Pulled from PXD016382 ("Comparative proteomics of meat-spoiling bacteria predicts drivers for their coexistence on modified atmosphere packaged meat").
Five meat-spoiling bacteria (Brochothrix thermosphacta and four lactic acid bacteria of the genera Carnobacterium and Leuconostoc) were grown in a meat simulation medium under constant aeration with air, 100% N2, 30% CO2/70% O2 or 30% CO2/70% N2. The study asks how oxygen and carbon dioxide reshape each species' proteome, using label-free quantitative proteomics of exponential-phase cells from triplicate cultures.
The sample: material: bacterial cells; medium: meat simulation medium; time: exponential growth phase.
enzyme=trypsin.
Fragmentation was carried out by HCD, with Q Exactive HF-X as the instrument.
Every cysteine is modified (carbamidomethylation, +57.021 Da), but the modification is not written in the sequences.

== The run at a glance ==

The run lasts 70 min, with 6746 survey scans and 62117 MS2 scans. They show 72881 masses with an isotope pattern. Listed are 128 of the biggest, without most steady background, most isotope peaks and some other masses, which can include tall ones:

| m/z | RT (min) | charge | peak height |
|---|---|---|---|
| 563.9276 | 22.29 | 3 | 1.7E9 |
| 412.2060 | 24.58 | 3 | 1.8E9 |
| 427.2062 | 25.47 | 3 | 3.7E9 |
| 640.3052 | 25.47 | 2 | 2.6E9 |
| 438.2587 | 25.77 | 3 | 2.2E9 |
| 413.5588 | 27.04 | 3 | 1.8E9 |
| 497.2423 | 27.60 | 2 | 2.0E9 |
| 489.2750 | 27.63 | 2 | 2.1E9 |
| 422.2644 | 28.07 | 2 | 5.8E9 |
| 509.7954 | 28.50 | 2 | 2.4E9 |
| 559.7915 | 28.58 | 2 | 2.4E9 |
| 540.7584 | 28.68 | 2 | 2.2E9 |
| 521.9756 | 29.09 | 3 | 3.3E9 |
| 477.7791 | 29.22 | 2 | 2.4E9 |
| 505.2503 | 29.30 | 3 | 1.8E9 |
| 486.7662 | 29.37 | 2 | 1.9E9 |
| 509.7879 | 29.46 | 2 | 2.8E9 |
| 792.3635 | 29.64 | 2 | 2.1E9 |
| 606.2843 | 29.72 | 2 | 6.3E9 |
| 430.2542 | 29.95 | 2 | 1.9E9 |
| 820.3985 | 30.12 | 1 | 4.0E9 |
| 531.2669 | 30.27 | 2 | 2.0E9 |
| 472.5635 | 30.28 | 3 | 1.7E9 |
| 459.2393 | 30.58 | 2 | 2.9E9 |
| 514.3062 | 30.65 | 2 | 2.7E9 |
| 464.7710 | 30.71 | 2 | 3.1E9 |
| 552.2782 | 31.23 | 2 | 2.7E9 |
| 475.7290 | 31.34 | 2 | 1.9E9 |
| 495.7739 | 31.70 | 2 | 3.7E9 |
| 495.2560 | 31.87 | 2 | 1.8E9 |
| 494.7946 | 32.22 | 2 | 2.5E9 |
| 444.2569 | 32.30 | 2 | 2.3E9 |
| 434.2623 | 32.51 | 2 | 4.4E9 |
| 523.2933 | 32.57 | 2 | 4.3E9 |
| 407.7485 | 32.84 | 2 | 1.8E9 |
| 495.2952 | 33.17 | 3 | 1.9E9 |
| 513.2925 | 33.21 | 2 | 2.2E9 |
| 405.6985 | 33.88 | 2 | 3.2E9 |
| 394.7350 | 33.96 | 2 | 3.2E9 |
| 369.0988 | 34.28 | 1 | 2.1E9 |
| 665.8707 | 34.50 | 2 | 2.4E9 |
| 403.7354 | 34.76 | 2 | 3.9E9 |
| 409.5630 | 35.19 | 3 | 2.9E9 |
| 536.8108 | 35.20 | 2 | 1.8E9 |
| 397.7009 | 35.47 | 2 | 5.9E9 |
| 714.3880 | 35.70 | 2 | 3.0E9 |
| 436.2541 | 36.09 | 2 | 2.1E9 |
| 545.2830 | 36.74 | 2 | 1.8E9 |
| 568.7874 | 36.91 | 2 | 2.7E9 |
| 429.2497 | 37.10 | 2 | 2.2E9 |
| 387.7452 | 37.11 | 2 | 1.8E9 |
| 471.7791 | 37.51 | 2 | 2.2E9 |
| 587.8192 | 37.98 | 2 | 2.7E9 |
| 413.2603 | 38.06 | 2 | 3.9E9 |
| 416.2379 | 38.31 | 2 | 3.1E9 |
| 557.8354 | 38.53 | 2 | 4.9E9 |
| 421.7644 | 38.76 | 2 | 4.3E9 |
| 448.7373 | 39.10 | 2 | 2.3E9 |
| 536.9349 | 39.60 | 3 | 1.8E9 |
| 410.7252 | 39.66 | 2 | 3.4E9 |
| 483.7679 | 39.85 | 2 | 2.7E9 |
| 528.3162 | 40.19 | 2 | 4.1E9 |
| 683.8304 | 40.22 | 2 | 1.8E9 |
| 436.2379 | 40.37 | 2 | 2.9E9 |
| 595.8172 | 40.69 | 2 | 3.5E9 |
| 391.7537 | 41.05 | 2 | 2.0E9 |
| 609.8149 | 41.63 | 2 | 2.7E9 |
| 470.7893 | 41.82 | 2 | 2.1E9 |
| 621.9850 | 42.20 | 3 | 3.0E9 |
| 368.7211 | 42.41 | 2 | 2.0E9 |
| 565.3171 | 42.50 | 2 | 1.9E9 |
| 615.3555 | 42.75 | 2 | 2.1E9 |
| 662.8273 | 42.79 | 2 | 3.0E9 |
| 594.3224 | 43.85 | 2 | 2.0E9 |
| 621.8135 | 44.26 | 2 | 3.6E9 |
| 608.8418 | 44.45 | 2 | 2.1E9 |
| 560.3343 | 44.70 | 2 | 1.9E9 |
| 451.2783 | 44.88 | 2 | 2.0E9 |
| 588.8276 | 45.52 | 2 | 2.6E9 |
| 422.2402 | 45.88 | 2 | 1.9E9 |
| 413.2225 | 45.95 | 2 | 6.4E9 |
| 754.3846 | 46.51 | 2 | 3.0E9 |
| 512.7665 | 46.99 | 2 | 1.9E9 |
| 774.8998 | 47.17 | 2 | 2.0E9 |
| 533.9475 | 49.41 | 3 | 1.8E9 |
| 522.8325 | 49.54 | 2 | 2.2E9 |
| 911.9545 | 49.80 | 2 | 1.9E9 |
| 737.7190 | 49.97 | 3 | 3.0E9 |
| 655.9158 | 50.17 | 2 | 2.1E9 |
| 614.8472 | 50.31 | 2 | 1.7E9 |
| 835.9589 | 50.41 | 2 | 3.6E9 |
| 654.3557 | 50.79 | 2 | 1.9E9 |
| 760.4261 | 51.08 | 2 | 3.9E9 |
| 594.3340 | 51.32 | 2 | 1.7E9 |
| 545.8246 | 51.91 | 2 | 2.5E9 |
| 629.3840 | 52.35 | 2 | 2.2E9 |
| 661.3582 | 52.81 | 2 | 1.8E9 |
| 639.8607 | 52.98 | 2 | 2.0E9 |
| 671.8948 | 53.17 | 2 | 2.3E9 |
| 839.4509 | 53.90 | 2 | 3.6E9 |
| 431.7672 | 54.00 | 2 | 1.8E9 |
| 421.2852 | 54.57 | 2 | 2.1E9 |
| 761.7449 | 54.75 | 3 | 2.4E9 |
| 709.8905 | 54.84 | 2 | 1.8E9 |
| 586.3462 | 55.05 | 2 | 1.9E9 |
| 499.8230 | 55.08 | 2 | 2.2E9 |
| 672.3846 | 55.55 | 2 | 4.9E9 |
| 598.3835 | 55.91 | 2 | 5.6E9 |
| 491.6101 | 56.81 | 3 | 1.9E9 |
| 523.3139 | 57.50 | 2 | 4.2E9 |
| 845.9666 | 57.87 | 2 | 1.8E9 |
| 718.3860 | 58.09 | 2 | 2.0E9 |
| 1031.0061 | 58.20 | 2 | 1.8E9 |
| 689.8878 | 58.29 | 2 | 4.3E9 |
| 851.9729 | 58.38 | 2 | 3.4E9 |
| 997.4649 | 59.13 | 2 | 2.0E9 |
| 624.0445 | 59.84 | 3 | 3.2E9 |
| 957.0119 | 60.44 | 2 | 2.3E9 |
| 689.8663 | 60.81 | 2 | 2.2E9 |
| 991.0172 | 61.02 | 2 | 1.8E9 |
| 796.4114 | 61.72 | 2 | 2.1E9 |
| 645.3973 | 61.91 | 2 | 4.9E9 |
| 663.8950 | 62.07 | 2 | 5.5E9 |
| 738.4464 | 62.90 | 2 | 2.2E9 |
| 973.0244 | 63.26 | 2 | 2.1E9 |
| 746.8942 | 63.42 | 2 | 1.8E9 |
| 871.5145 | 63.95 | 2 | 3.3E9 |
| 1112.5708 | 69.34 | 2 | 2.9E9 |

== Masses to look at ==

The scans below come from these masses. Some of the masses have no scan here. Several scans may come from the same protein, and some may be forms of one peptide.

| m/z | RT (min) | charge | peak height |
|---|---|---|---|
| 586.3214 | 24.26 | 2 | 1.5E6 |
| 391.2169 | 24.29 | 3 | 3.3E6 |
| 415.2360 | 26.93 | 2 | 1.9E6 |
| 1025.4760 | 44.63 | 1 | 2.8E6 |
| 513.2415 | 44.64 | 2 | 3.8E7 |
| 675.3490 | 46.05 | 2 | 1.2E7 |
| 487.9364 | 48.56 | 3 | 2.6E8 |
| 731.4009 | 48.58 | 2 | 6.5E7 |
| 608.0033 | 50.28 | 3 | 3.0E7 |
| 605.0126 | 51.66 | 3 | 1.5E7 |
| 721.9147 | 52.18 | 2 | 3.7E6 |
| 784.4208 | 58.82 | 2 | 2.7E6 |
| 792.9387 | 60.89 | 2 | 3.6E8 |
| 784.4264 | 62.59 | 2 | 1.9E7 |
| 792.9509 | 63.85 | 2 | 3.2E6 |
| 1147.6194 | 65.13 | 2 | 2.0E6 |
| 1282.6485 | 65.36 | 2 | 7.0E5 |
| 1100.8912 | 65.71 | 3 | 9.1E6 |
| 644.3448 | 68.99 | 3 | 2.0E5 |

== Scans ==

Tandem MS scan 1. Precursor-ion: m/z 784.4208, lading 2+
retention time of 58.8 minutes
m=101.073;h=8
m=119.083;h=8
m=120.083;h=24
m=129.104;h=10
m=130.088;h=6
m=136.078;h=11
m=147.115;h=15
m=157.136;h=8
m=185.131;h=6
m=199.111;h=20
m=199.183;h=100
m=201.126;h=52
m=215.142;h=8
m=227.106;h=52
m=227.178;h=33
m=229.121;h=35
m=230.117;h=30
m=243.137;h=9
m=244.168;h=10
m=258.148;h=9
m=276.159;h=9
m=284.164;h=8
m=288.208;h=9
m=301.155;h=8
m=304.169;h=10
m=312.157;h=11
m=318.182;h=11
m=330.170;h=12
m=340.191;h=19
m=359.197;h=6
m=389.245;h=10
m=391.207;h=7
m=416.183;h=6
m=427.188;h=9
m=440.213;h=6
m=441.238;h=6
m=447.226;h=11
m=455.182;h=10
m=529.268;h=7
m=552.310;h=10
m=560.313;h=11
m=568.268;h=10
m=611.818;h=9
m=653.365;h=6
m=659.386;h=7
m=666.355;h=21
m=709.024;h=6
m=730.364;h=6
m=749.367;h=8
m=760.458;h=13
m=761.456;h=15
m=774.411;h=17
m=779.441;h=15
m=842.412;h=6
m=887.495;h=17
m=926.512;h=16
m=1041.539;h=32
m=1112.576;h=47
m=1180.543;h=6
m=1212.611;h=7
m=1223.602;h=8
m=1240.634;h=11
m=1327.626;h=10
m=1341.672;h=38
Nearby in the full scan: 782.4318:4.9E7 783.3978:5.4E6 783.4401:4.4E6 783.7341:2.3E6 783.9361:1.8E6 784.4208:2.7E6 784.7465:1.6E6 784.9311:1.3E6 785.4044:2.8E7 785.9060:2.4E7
Likeliest peptide: LIEN[Ammonia-loss]DIIDVLENGK, probability 70%
Source protein: ATP-dependent 6-phosphofructokinase (pfkA, A0A2R8A0G9), if the peptide is right
Interpreted peaks:
129.10 y1-H2O
130.09 y1-NH3
147.12 y1
199.18 a2
227.18 b2
301.16 y3-NH3
318.18 y3
447.23 y4
455.18 int. IEN[Ammonia-loss]D
560.31 y5
568.27 b5
659.39 y6
774.41 y7
887.50 y8
1341.67 y12

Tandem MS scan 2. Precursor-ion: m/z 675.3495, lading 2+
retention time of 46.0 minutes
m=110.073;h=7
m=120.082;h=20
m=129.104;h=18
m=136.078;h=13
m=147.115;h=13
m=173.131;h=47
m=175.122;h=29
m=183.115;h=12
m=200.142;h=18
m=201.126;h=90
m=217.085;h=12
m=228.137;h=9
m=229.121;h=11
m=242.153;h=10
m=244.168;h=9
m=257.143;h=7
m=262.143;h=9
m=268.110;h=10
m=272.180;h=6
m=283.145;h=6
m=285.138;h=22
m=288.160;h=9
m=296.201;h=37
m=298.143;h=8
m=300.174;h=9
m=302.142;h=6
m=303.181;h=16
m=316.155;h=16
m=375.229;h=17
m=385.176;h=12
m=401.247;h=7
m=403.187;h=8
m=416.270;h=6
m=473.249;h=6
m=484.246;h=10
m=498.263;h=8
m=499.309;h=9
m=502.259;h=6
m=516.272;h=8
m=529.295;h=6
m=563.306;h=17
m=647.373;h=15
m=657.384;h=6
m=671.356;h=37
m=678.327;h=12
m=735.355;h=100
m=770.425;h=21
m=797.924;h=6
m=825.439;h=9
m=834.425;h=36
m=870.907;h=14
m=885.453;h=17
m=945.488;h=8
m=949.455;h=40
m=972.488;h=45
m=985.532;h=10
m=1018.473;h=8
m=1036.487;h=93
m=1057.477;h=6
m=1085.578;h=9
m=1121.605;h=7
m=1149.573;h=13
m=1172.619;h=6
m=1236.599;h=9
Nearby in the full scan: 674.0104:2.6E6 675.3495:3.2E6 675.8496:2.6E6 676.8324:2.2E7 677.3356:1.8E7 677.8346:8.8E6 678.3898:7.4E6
Likeliest peptide: LSISDVGDM[Oxidation]IQR, probability 99%
Source protein: ATP-dependent 6-phosphofructokinase (pfkA, A0A2R8A0G9)
Interpreted peaks:
173.13 a2
175.12 y1
183.12 b2-H2O
201.13 b2
242.15 int. IQ
288.16 int. SIS
296.20 b3-H2O
298.14 int. ISD-H2O
303.18 y2
316.16 int. ISD
401.25 b4
403.19 int. SISD
416.27 y3
498.26 b5-H2O
499.31 y4-CH4SO
516.27 b5
563.31 y4
671.36 y6-CH4SO
678.33 y5
735.36 y6
770.43 y7-CH4SO
834.43 y7
885.45 y8-CH4SO
949.46 y8
972.49 y9-CH4SO
1018.47 y9-H2O
1036.49 y9
1085.58 y10-CH4SO
1149.57 y10
1236.60 y11

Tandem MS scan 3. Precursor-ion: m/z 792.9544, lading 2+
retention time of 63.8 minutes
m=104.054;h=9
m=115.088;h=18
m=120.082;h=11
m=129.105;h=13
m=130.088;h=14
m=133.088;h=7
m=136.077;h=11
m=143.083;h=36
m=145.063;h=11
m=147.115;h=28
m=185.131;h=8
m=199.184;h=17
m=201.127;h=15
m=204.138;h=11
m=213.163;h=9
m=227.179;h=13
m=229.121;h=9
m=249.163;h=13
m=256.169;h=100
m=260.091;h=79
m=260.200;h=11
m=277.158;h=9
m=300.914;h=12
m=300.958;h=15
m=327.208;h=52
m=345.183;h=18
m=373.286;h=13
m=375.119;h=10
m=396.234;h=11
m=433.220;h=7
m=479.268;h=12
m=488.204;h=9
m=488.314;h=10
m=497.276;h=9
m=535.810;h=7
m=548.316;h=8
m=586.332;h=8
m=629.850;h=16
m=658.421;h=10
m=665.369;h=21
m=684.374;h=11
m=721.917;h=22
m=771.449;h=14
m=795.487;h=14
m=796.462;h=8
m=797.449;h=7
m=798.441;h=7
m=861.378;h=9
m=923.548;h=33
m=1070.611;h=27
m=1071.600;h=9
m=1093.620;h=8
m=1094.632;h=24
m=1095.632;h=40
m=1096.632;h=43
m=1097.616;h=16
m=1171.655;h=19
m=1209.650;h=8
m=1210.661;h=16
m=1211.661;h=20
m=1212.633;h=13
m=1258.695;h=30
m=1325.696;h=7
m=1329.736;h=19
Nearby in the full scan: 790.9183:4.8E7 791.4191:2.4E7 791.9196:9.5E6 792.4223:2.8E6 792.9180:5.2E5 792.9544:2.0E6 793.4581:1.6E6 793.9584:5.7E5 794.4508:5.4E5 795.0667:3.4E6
Likeliest peptide: [Carbamyl]-VLASTFGAHAVDLLK, probability 90%
Source protein: ATP-dependent 6-phosphofructokinase (pfkA, A0A2R8A0G9)
Interpreted peaks:
115.09 a1
120.08 Imm-F
129.11 y1-H2O
130.09 y1-NH3
143.08 b1
147.12 y1
185.13 int. LA
199.18 int. LL-CO
201.13 int. DL-CO
227.18 int. LL
229.12 int. DL
256.17 b2
260.20 y2
327.21 b3
373.29 y3
396.23 b4-H2O
488.31 y4
497.28 b5-H2O
535.81 y10++
586.33 y11++
629.85 y12++
658.42 y6
665.37 y13++
721.92 y14++
795.49 y7
923.55 y9
1070.61 y10
1171.66 y11
1258.70 y12
1325.70 b13
1329.74 y13

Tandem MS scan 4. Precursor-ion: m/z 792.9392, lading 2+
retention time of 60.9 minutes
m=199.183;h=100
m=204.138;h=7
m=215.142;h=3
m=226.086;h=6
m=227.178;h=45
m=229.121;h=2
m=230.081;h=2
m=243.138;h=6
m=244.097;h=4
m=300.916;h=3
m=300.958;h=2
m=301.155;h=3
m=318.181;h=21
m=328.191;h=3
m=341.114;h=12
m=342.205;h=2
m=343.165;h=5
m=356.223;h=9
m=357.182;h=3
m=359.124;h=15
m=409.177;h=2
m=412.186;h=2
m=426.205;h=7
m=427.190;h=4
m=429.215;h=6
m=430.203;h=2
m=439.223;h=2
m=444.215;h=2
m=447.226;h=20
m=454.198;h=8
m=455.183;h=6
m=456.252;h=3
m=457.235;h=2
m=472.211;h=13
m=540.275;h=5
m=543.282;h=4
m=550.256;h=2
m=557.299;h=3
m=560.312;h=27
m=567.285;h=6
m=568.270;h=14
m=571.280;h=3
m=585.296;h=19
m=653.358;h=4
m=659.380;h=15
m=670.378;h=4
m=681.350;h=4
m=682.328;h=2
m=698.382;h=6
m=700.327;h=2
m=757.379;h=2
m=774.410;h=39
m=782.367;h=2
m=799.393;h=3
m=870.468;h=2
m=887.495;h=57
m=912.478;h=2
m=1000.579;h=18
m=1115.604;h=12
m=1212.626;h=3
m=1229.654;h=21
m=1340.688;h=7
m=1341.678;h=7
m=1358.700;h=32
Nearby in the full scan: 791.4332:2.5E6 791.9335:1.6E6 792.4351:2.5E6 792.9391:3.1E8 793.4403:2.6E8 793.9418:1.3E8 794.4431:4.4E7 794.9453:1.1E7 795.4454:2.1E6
Likeliest peptide: LIENDIIDVLENGK, probability 99%
Source protein: ATP-dependent 6-phosphofructokinase (pfkA, A0A2R8A0G9)
Interpreted peaks:
199.18 a2
204.14 y2
215.14 int. IE-CO
226.09 int. EN-H2O
227.18 b2
229.12 int. DI
230.08 int. ND
243.14 int. IE
244.10 int. EN
301.16 y3-NH3
318.18 y3
328.19 int. IDV
341.11 int. END-H2O
342.21 int. DII
343.17 int. NDI
356.22 b3
357.18 int. IEN
359.12 int. END
429.22 y4-H2O
430.20 y4-NH3
447.23 y4
456.25 int. NDII
457.24 int. DIID
472.21 int. IEND
543.28 y5-NH3
557.30 a5
560.31 y5
567.29 b5-H2O
568.27 b5-NH3
585.30 b5
659.38 y6
681.35 b6-NH3
698.38 b6
757.38 y7-NH3
774.41 y7
870.47 y8-NH3
887.50 y8
1000.58 y9
1115.60 y10
1212.63 y11-NH3
1229.65 y11
1340.69 y12-H2O
1341.68 y12-NH3
1358.70 y12

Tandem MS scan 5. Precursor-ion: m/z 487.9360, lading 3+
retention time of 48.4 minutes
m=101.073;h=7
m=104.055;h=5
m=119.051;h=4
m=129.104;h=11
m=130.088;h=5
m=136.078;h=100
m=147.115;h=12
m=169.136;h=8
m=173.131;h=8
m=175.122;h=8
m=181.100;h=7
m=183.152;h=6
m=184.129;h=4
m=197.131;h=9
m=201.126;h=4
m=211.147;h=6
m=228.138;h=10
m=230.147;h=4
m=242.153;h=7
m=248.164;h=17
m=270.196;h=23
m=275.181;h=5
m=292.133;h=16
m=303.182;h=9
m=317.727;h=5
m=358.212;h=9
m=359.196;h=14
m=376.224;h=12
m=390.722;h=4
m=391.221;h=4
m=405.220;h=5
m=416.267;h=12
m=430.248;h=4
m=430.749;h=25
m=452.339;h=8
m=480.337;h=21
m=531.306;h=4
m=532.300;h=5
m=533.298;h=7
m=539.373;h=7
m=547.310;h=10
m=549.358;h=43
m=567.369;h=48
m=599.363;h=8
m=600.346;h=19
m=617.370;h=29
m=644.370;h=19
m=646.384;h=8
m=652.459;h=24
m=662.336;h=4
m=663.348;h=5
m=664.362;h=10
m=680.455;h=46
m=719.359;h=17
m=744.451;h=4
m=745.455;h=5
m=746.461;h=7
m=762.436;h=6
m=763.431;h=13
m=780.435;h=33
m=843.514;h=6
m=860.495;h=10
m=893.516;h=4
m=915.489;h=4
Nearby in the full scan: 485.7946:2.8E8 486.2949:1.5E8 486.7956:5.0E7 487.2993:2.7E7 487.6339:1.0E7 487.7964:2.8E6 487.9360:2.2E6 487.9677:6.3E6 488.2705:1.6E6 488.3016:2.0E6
Compared with scan 2, the neutral mass is about 112.10 Da heavier. Shared peaks include that scan's y1, y2 and y3.
Likeliest peptide: KLSISDVGDMIQR, probability 90%
Source protein: ATP-dependent 6-phosphofructokinase (pfkA, A0A2R8A0G9)
Interpreted peaks:
101.07 Imm-Q
104.06 Imm-M
175.12 y1
303.18 y2
416.27 y3
547.31 y4
644.37 b6
662.34 y5
719.36 y6
915.49 b9
Probable second peptide in the scan: RLPLSLYQIQTK, 3+, precursor 487.30. Ions: y1 147.12, y2 248.16, b2 270.20, y3 376.22, b4 480.34, b5 567.37, y5 617.37, b6 680.46, y6 780.44, b7 843.51, y7 893.52

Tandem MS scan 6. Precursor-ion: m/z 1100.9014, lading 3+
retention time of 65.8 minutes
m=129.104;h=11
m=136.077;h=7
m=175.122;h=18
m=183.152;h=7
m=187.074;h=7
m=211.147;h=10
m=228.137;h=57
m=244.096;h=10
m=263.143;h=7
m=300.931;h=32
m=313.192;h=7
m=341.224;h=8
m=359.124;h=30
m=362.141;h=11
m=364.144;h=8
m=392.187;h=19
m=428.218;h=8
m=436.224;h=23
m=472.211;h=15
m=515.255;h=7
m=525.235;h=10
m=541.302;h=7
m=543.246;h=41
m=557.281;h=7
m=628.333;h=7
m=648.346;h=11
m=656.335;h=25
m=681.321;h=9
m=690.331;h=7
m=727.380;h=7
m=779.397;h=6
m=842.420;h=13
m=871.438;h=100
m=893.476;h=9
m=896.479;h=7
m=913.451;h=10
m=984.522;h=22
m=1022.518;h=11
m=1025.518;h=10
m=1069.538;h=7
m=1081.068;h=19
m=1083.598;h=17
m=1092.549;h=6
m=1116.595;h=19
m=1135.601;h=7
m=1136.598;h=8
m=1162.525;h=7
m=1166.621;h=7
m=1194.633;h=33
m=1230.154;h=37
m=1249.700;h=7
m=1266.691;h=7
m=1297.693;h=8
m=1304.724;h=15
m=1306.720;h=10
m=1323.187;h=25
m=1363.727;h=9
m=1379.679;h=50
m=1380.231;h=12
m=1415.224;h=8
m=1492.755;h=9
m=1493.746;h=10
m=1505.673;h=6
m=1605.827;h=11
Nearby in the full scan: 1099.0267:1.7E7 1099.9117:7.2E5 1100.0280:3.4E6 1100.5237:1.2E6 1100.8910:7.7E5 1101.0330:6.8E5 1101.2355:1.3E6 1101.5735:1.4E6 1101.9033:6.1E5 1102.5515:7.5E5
Likeliest peptide: DAGDIALWAGVAGGAEQIIIPEKDFDMAEVAK, probability 90%
Source protein: ATP-dependent 6-phosphofructokinase (pfkA, A0A2R8A0G9)
Interpreted peaks:
129.10 y1-H2O
187.07 b2
228.14 int. AGV
244.10 b3
359.12 b4
472.21 b5
515.26 a6
525.24 b6-H2O
543.25 b6
648.35 y6
656.34 b7
681.32 y12-H2O++
690.33 y12++
842.42 b8
913.45 b9
1069.54 b11
1081.07 y20++
1116.60 y21++
1194.63 y23++
1230.15 y24++
1323.19 y25++
1379.68 y12
1492.76 y13
1493.75 y13 iso1
1605.83 y14

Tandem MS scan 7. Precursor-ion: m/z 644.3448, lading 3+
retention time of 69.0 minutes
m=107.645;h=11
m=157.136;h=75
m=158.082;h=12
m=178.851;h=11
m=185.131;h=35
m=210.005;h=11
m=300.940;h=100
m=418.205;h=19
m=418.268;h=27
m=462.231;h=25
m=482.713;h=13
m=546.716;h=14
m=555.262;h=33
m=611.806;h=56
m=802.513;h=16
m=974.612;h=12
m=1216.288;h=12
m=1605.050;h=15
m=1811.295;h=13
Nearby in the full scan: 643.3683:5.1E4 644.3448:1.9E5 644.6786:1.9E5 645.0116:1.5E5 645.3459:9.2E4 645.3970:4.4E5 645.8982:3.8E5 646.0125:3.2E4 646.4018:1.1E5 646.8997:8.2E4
Likeliest peptide: no reliable match

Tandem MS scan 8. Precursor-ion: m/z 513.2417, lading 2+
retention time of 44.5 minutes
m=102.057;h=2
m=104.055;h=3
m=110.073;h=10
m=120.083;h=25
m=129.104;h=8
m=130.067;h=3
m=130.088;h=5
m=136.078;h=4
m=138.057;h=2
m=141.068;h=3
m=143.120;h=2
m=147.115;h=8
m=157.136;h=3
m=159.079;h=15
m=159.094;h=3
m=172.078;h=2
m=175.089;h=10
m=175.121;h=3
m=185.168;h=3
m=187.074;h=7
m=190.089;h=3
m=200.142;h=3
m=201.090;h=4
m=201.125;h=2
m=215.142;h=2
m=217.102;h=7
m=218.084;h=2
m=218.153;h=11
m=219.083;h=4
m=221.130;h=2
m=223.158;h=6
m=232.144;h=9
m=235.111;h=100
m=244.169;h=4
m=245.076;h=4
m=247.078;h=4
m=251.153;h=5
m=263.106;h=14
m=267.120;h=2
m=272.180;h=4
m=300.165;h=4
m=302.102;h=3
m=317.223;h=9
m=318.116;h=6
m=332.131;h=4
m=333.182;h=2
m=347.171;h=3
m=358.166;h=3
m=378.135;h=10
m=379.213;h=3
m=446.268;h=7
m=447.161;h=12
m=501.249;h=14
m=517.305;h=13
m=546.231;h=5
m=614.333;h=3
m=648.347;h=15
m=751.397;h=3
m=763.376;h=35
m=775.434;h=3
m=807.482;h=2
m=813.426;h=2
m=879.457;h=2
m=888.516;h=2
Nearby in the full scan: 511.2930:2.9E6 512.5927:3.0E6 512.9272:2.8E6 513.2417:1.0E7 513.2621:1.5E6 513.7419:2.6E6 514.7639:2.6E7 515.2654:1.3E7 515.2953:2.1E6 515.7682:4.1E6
Likeliest peptide: DFDMAEVAK, probability 99%
Source protein: ATP-dependent 6-phosphofructokinase (pfkA, A0A2R8A0G9)
Interpreted peaks:
102.06 Imm-E
104.06 Imm-M
120.08 Imm-F
129.10 y1-H2O
130.09 y1-NH3
147.12 y1
200.14 y2-H2O
201.09 int. AE
201.13 y2-NH3
218.15 y2
219.08 int. DM-CO
235.11 a2
247.08 int. DM
263.11 b2
317.22 y3
318.12 int. DMA
332.13 int. MAE
378.14 b3
446.27 y4
447.16 int. DMAE
517.31 y5
648.35 y6
763.38 y7

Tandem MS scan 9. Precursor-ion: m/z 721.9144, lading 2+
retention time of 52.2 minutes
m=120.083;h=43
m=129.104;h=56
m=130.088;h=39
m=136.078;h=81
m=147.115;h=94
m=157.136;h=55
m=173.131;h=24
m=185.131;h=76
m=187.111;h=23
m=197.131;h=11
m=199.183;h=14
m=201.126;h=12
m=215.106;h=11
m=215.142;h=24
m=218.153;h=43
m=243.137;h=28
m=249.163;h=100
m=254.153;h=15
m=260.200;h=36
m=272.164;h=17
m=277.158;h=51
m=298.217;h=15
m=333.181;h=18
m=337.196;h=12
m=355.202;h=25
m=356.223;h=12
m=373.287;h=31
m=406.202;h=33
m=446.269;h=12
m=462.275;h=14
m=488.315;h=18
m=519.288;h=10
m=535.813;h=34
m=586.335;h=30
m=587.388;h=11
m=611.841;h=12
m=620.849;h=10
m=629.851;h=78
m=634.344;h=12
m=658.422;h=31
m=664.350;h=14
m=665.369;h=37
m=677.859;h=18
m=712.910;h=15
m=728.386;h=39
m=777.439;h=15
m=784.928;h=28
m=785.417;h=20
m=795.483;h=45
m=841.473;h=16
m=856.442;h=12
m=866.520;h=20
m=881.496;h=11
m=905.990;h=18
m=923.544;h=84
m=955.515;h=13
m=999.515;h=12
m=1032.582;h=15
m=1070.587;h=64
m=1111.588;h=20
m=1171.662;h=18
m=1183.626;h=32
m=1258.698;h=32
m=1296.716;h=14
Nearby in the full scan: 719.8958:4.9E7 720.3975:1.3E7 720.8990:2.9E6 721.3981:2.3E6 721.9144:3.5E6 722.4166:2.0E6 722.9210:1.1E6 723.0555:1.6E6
Relative to scan 3, this peptide measures about 142.08 Da lighter. Recurring here: scan 3's y7, y9, y10++, y11, y11++, y12, y12++ and y13++. Shifted by that mass: scan 3's b3 to 185.13 (b2 here), b13 to 1183.63 (b12 here).
Likeliest peptide: LASTFGAHAVDLLK, probability 99%
Source protein: ATP-dependent 6-phosphofructokinase (pfkA, A0A2R8A0G9)
Interpreted peaks:
120.08 Imm-F
129.10 y1-H2O
130.09 y1-NH3
147.12 y1
157.14 a2
185.13 b2
187.11 int. VD-CO
215.11 int. VD
254.15 b3-H2O
260.20 y2
272.16 b3
355.20 b4-H2O
373.29 y3
462.28 y9++
488.32 y4
535.81 y10++
586.34 y11++
587.39 y5
620.85 y12-H2O++
629.85 y12++
658.42 y6
665.37 y13++
712.91 prec-H2O++
795.48 y7
856.44 b9
866.52 y8
923.54 y9
955.52 b10
1171.66 y11
1183.63 b12
1258.70 y12
1296.72 b13

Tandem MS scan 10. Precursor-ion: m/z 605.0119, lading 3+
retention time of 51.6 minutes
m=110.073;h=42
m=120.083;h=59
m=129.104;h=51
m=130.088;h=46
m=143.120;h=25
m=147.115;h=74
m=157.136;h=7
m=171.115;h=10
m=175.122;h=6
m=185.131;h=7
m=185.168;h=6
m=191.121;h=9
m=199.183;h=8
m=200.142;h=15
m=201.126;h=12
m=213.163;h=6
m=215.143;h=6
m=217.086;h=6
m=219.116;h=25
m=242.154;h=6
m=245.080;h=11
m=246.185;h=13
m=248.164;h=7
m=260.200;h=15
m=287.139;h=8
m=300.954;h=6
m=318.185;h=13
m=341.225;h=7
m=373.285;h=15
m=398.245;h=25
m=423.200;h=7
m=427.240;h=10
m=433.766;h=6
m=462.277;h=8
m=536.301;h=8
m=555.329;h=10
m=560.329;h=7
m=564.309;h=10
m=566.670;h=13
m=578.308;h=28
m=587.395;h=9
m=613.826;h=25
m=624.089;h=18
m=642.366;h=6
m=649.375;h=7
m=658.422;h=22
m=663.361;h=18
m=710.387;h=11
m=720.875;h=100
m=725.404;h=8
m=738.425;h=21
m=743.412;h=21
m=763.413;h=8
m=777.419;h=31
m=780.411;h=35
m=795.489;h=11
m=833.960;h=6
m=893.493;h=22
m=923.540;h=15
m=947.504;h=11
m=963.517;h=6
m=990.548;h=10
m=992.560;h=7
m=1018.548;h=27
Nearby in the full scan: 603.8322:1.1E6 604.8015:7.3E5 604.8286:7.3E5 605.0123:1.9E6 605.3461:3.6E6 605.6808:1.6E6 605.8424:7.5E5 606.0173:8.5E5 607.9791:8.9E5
Compared with scan 9, the neutral mass is about 370.20 Da heavier. The peaks in common include scan 9's y1, y2, y3, y6, y7, y9 and y9++. Shifted by that mass: that scan's b2 to 555.33 (b5 here), b3 to 642.37 (b6 here).
Likeliest peptide: DRVLASTFGAHAVDLLK, probability 99%
Source protein: ATP-dependent 6-phosphofructokinase (pfkA, A0A2R8A0G9)
Interpreted peaks:
110.07 Imm-H
120.08 Imm-F
129.10 y1-H2O
130.09 y1-NH3
143.12 int. AV-CO
147.12 y1
157.14 int. LA-CO
171.12 int. AV
185.13 int. LA
185.17 int. VL-CO
213.16 int. VL
260.20 y2
373.29 y3
398.25 y7++
433.77 y8++
462.28 y9++
555.33 b5
566.67 y16+++
578.31 b11++
613.83 b12++
642.37 b6
658.42 y6
663.36 b13++
720.88 b14++
725.40 b7-H2O
743.41 b7
777.42 b15++
795.49 y7
833.96 b16++
923.54 y9
947.50 b9
990.55 a10
1018.55 b10
Probable second peptide in the scan: FAVLGYSNALR, 2+, precursor 605.84. Ions: y1 175.12, b2 219.12, b3 318.19, y7 780.41, y8 893.49, y9 992.56

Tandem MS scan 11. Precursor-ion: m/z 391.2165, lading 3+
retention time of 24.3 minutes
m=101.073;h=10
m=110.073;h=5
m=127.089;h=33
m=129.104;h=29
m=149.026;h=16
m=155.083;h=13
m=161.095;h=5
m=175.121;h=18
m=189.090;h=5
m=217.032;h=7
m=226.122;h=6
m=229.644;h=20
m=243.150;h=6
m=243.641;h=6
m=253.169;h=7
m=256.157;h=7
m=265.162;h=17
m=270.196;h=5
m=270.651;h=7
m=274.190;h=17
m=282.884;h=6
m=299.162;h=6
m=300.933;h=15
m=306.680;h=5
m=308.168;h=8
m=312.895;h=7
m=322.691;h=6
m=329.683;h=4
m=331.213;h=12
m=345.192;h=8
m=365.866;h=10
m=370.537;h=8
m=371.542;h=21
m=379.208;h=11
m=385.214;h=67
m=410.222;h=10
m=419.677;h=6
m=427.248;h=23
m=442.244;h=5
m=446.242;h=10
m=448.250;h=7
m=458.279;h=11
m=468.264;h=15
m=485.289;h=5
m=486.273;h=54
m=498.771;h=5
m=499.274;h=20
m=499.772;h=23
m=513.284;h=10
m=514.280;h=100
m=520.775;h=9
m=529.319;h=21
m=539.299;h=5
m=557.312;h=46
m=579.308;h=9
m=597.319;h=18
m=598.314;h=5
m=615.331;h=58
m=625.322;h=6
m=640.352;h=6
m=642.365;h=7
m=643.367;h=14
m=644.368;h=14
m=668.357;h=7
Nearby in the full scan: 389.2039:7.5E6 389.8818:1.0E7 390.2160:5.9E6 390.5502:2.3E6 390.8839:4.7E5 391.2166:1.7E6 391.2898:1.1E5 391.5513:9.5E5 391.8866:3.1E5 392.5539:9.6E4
Likeliest peptide: IRDTATSH[Oxidation]VR, probability 90%
Source protein: ATP-dependent 6-phosphofructokinase (pfkA, A0A2R8A0G9)
Interpreted peaks:
110.07 Imm-H
127.09 b2-NH3++
161.10 int. TS-CO
175.12 y1
189.09 int. TS
243.64 b4++
253.17 b2-NH3
270.20 b2
274.19 y2
299.16 y5-H2O++
308.17 y5++
329.68 b6++
385.21 prec-H2O+++
410.22 y3-NH3
427.25 y3
458.28 a4
468.26 b4-H2O
486.27 b4
514.28 y4
520.78 y9-H2O++
529.32 a5
539.30 b5-H2O
557.31 b5
597.32 y5-H2O
615.33 y5
640.35 b6-H2O
668.36 y6-H2O

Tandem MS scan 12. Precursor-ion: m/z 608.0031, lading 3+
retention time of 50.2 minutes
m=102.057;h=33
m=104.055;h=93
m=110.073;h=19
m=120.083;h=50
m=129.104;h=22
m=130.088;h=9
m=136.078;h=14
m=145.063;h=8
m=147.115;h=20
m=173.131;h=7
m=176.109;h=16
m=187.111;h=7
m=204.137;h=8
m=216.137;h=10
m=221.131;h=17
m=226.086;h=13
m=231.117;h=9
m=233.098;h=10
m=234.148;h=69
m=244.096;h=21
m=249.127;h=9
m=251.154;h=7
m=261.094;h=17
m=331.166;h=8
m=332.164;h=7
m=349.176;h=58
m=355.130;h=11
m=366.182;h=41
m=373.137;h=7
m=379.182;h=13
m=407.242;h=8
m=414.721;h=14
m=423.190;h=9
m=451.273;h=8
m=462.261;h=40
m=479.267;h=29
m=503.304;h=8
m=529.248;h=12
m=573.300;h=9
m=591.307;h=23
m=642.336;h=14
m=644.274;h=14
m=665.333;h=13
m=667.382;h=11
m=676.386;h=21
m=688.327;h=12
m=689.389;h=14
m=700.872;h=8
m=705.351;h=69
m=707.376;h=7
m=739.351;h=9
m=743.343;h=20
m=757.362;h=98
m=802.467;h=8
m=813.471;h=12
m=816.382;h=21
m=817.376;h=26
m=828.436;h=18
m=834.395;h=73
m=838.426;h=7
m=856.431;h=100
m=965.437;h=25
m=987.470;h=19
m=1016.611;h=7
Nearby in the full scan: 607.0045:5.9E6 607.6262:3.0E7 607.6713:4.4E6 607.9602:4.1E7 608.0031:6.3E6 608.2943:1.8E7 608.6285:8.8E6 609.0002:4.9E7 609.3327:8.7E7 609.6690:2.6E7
Likeliest peptide: none found

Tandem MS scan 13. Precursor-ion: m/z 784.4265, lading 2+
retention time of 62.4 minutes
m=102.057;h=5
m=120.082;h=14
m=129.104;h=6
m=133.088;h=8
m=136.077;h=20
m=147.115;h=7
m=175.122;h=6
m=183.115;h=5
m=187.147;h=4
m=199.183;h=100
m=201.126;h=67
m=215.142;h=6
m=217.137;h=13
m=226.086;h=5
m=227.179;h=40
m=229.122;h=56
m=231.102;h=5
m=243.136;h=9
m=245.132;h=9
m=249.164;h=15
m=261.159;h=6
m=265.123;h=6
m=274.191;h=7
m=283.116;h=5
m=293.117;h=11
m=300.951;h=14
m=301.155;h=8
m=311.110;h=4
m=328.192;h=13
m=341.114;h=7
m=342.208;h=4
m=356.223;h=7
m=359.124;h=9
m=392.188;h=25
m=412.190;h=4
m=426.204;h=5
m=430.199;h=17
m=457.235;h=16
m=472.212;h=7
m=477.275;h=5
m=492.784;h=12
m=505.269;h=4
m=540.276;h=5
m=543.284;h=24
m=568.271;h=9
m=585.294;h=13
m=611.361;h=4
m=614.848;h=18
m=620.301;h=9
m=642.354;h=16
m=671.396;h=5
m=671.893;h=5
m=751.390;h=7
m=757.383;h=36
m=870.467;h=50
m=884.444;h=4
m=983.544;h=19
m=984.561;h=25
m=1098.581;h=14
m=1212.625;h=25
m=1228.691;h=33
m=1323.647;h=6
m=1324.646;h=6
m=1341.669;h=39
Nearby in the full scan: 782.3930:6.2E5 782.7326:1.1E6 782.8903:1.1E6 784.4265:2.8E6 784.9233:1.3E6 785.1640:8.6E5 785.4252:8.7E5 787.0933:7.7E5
Relative to scan 4, the neutral mass is about 17.03 Da lighter. The peaks in common include scan 4's b2, b3 and b5. Shifted by that mass: scan 4's y3 to 301.16, y4 to 430.20, y5 to 543.28, y6 to 642.35, y7 to 757.38.
Likeliest peptide: LIENDIIDVLEN[Ammonia-loss]GK, probability 75%
Source protein: ATP-dependent 6-phosphofructokinase (pfkA, A0A2R8A0G9), if the peptide is right
Interpreted peaks:
102.06 Imm-E
129.10 y1-H2O
147.12 y1
199.18 a2
201.13 int. DI-CO
215.14 int. IE-CO
227.18 b2
229.12 int. DI
243.14 int. IE
301.16 y3
328.19 int. IDV
341.11 int. END-H2O
342.21 int. DII
356.22 b3
359.12 int. END
412.19 y4-H2O
430.20 y4
457.24 int. DIID
472.21 int. IEND
543.28 y5
568.27 b5-NH3
585.29 b5
642.35 y6
757.38 y7
870.47 y8
983.54 y9
1098.58 y10
1212.63 y11
1324.65 y12-NH3
1341.67 y12

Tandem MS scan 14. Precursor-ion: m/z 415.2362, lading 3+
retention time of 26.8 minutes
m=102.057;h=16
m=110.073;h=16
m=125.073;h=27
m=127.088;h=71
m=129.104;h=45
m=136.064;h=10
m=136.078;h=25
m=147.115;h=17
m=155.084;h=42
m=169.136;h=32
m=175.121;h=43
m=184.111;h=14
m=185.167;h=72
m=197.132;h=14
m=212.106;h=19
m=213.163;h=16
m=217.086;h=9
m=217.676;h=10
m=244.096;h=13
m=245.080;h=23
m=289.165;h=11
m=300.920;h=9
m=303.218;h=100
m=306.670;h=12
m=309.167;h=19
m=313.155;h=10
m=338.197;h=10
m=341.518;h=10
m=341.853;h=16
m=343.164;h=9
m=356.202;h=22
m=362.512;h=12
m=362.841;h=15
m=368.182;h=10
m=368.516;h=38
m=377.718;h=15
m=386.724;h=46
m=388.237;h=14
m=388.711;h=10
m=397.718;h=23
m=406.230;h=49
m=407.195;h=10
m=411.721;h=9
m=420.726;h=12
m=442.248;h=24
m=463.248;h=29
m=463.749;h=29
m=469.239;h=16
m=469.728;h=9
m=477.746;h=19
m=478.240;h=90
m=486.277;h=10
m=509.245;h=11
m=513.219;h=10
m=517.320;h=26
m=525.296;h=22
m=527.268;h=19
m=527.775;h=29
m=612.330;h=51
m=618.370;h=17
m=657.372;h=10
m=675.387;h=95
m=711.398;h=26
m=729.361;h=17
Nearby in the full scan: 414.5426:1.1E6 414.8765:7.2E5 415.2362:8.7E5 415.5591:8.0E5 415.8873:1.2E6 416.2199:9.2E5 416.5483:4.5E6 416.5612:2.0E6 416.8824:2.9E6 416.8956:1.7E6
Likeliest peptide: not identified

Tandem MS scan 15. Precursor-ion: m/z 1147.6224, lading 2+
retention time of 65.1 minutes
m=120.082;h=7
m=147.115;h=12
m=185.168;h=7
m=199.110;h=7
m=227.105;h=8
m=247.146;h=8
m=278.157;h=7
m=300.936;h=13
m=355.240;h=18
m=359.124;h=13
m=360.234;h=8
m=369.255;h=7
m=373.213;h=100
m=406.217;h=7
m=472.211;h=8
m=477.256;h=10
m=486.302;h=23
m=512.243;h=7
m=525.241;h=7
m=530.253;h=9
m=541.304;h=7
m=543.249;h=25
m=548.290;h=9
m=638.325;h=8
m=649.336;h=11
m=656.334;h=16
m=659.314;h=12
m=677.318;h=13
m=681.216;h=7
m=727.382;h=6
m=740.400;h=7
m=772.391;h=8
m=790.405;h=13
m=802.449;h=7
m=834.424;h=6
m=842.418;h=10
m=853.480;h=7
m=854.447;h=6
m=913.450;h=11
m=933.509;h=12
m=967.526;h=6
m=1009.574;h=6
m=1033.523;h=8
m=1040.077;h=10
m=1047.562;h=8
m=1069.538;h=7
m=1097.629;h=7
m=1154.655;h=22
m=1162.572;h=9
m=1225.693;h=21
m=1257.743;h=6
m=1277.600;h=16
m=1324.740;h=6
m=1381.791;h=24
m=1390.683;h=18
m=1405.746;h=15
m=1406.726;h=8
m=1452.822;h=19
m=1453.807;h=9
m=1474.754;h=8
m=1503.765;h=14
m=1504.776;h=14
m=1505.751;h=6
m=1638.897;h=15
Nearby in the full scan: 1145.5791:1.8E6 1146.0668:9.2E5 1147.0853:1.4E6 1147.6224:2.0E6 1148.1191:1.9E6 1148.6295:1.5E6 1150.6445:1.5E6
Against scan 6, the neutral mass is about 1006.45 Da lighter. Recurring here: scan 6's b4, b5, b6, b7, b8, b9 and b11. Shifted by that mass: that scan's y13 to 486.30 (y4 here).
Likeliest peptide: DAGDIALWAGVAGGAEQIIIPEK, probability 99%
Source protein: ATP-dependent 6-phosphofructokinase (pfkA, A0A2R8A0G9)
Interpreted peaks:
147.12 y1
199.11 int. PE-CO
227.11 int. PE
355.24 int. QII
359.12 b4
373.21 y3
472.21 b5
486.30 y4
525.24 b6-H2O
543.25 b6
638.33 b7-H2O
656.33 b7
842.42 b8
913.45 b9
1069.54 b11
1097.63 y10
1154.66 y11
1225.69 y12
1381.79 y14
1452.82 y15
1638.90 y16
Probable second peptide in the scan: TLEDAFIILDEAQNATAAQMK, 2+, precursor 1147.09. Ions: y2 278.16, y3 406.22, y4 477.26, b5 530.25, y5 548.29, b6 677.32, b7 790.41, y8 834.42, y10 1033.52, y11 1162.57, y12 1277.60, y13 1390.68, y14 1503.77

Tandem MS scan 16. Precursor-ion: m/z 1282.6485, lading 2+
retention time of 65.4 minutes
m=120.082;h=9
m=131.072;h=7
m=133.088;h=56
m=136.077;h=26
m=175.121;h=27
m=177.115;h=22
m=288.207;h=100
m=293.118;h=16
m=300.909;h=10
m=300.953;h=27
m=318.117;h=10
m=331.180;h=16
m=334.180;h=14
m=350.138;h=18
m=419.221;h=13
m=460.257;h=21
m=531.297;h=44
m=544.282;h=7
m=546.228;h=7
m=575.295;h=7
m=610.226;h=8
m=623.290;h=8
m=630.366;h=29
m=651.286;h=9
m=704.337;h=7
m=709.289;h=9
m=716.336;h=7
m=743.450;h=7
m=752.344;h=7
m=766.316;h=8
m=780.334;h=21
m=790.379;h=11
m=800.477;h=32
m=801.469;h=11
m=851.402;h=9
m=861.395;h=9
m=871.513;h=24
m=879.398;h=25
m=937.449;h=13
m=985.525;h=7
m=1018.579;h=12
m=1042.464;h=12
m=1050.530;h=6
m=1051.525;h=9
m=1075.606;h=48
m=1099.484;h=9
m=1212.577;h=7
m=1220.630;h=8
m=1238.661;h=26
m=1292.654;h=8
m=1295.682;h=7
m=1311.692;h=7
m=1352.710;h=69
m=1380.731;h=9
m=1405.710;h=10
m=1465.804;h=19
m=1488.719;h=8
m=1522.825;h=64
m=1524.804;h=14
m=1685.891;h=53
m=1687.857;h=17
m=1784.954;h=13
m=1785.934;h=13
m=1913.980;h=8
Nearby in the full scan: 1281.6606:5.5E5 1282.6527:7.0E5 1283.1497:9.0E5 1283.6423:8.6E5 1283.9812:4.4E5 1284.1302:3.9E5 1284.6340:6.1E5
Likeliest peptide: GIYEGMEVYGINYGFAGLVAGDIR, probability 99%
Source protein: ATP-dependent 6-phosphofructokinase (pfkA, A0A2R8A0G9)
Interpreted peaks:
120.08 Imm-F
136.08 Imm-Y
175.12 y1
288.21 y2
293.12 int. YE
318.12 int. EGM
334.18 b3
350.14 int. YEG
460.26 y4
531.30 y5
623.29 a6
630.37 y6
651.29 b6
743.45 y7
780.33 b7
800.48 y8
851.40 a8
861.40 b8-H2O
871.51 y9
879.40 b8
1018.58 y10
1042.46 b9
1051.53 y20++
1075.61 y11
1099.48 b10
1212.58 b11
1238.66 y12
1352.71 y13
1465.80 y14
1522.83 y15
1685.89 y16
1784.95 y17
1913.98 y18

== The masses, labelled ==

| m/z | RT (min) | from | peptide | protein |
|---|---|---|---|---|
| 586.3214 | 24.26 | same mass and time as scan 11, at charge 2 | IRDTATSH[Oxidation]VR | pfkA |
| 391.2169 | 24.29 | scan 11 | IRDTATSH[Oxidation]VR | pfkA |
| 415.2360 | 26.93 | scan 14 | no label | - |
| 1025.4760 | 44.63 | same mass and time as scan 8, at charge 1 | DFDMAEVAK | pfkA |
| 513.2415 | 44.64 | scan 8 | DFDMAEVAK | pfkA |
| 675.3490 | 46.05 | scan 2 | LSISDVGDM[Oxidation]IQR | pfkA |
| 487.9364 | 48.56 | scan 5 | KLSISDVGDMIQR | pfkA |
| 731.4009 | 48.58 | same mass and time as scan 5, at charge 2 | KLSISDVGDMIQR | pfkA |
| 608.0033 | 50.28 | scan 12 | no label | - |
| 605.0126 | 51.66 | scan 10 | DRVLASTFGAHAVDLLK | pfkA |
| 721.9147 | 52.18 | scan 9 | LASTFGAHAVDLLK | pfkA |
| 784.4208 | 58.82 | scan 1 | LIEN[Ammonia-loss]DIIDVLENGK (uncertain) | pfkA, if the peptide is right |
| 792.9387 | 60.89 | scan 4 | LIENDIIDVLENGK | pfkA |
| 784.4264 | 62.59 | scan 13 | LIENDIIDVLEN[Ammonia-loss]GK (uncertain) | pfkA, if the peptide is right |
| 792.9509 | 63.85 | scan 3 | [Carbamyl]-VLASTFGAHAVDLLK | pfkA |
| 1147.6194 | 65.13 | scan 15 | DAGDIALWAGVAGGAEQIIIPEK | pfkA |
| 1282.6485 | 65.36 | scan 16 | GIYEGMEVYGINYGFAGLVAGDIR | pfkA |
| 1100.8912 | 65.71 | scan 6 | DAGDIALWAGVAGGAEQIIIPEKDFDMAEVAK | pfkA |
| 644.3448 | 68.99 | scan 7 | no label | - |

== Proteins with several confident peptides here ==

- Scans 2, 3, 4, 5, 6, 8, 9, 10, 11, 15 and 16: 11 peptides of ATP-dependent 6-phosphofructokinase (pfkA, A0A2R8A0G9). These scans cover residues 27-63, 153-162, 172-203, 260-276 and 291-304 of its 320 residues. Scans 1 and 13 may belong here too.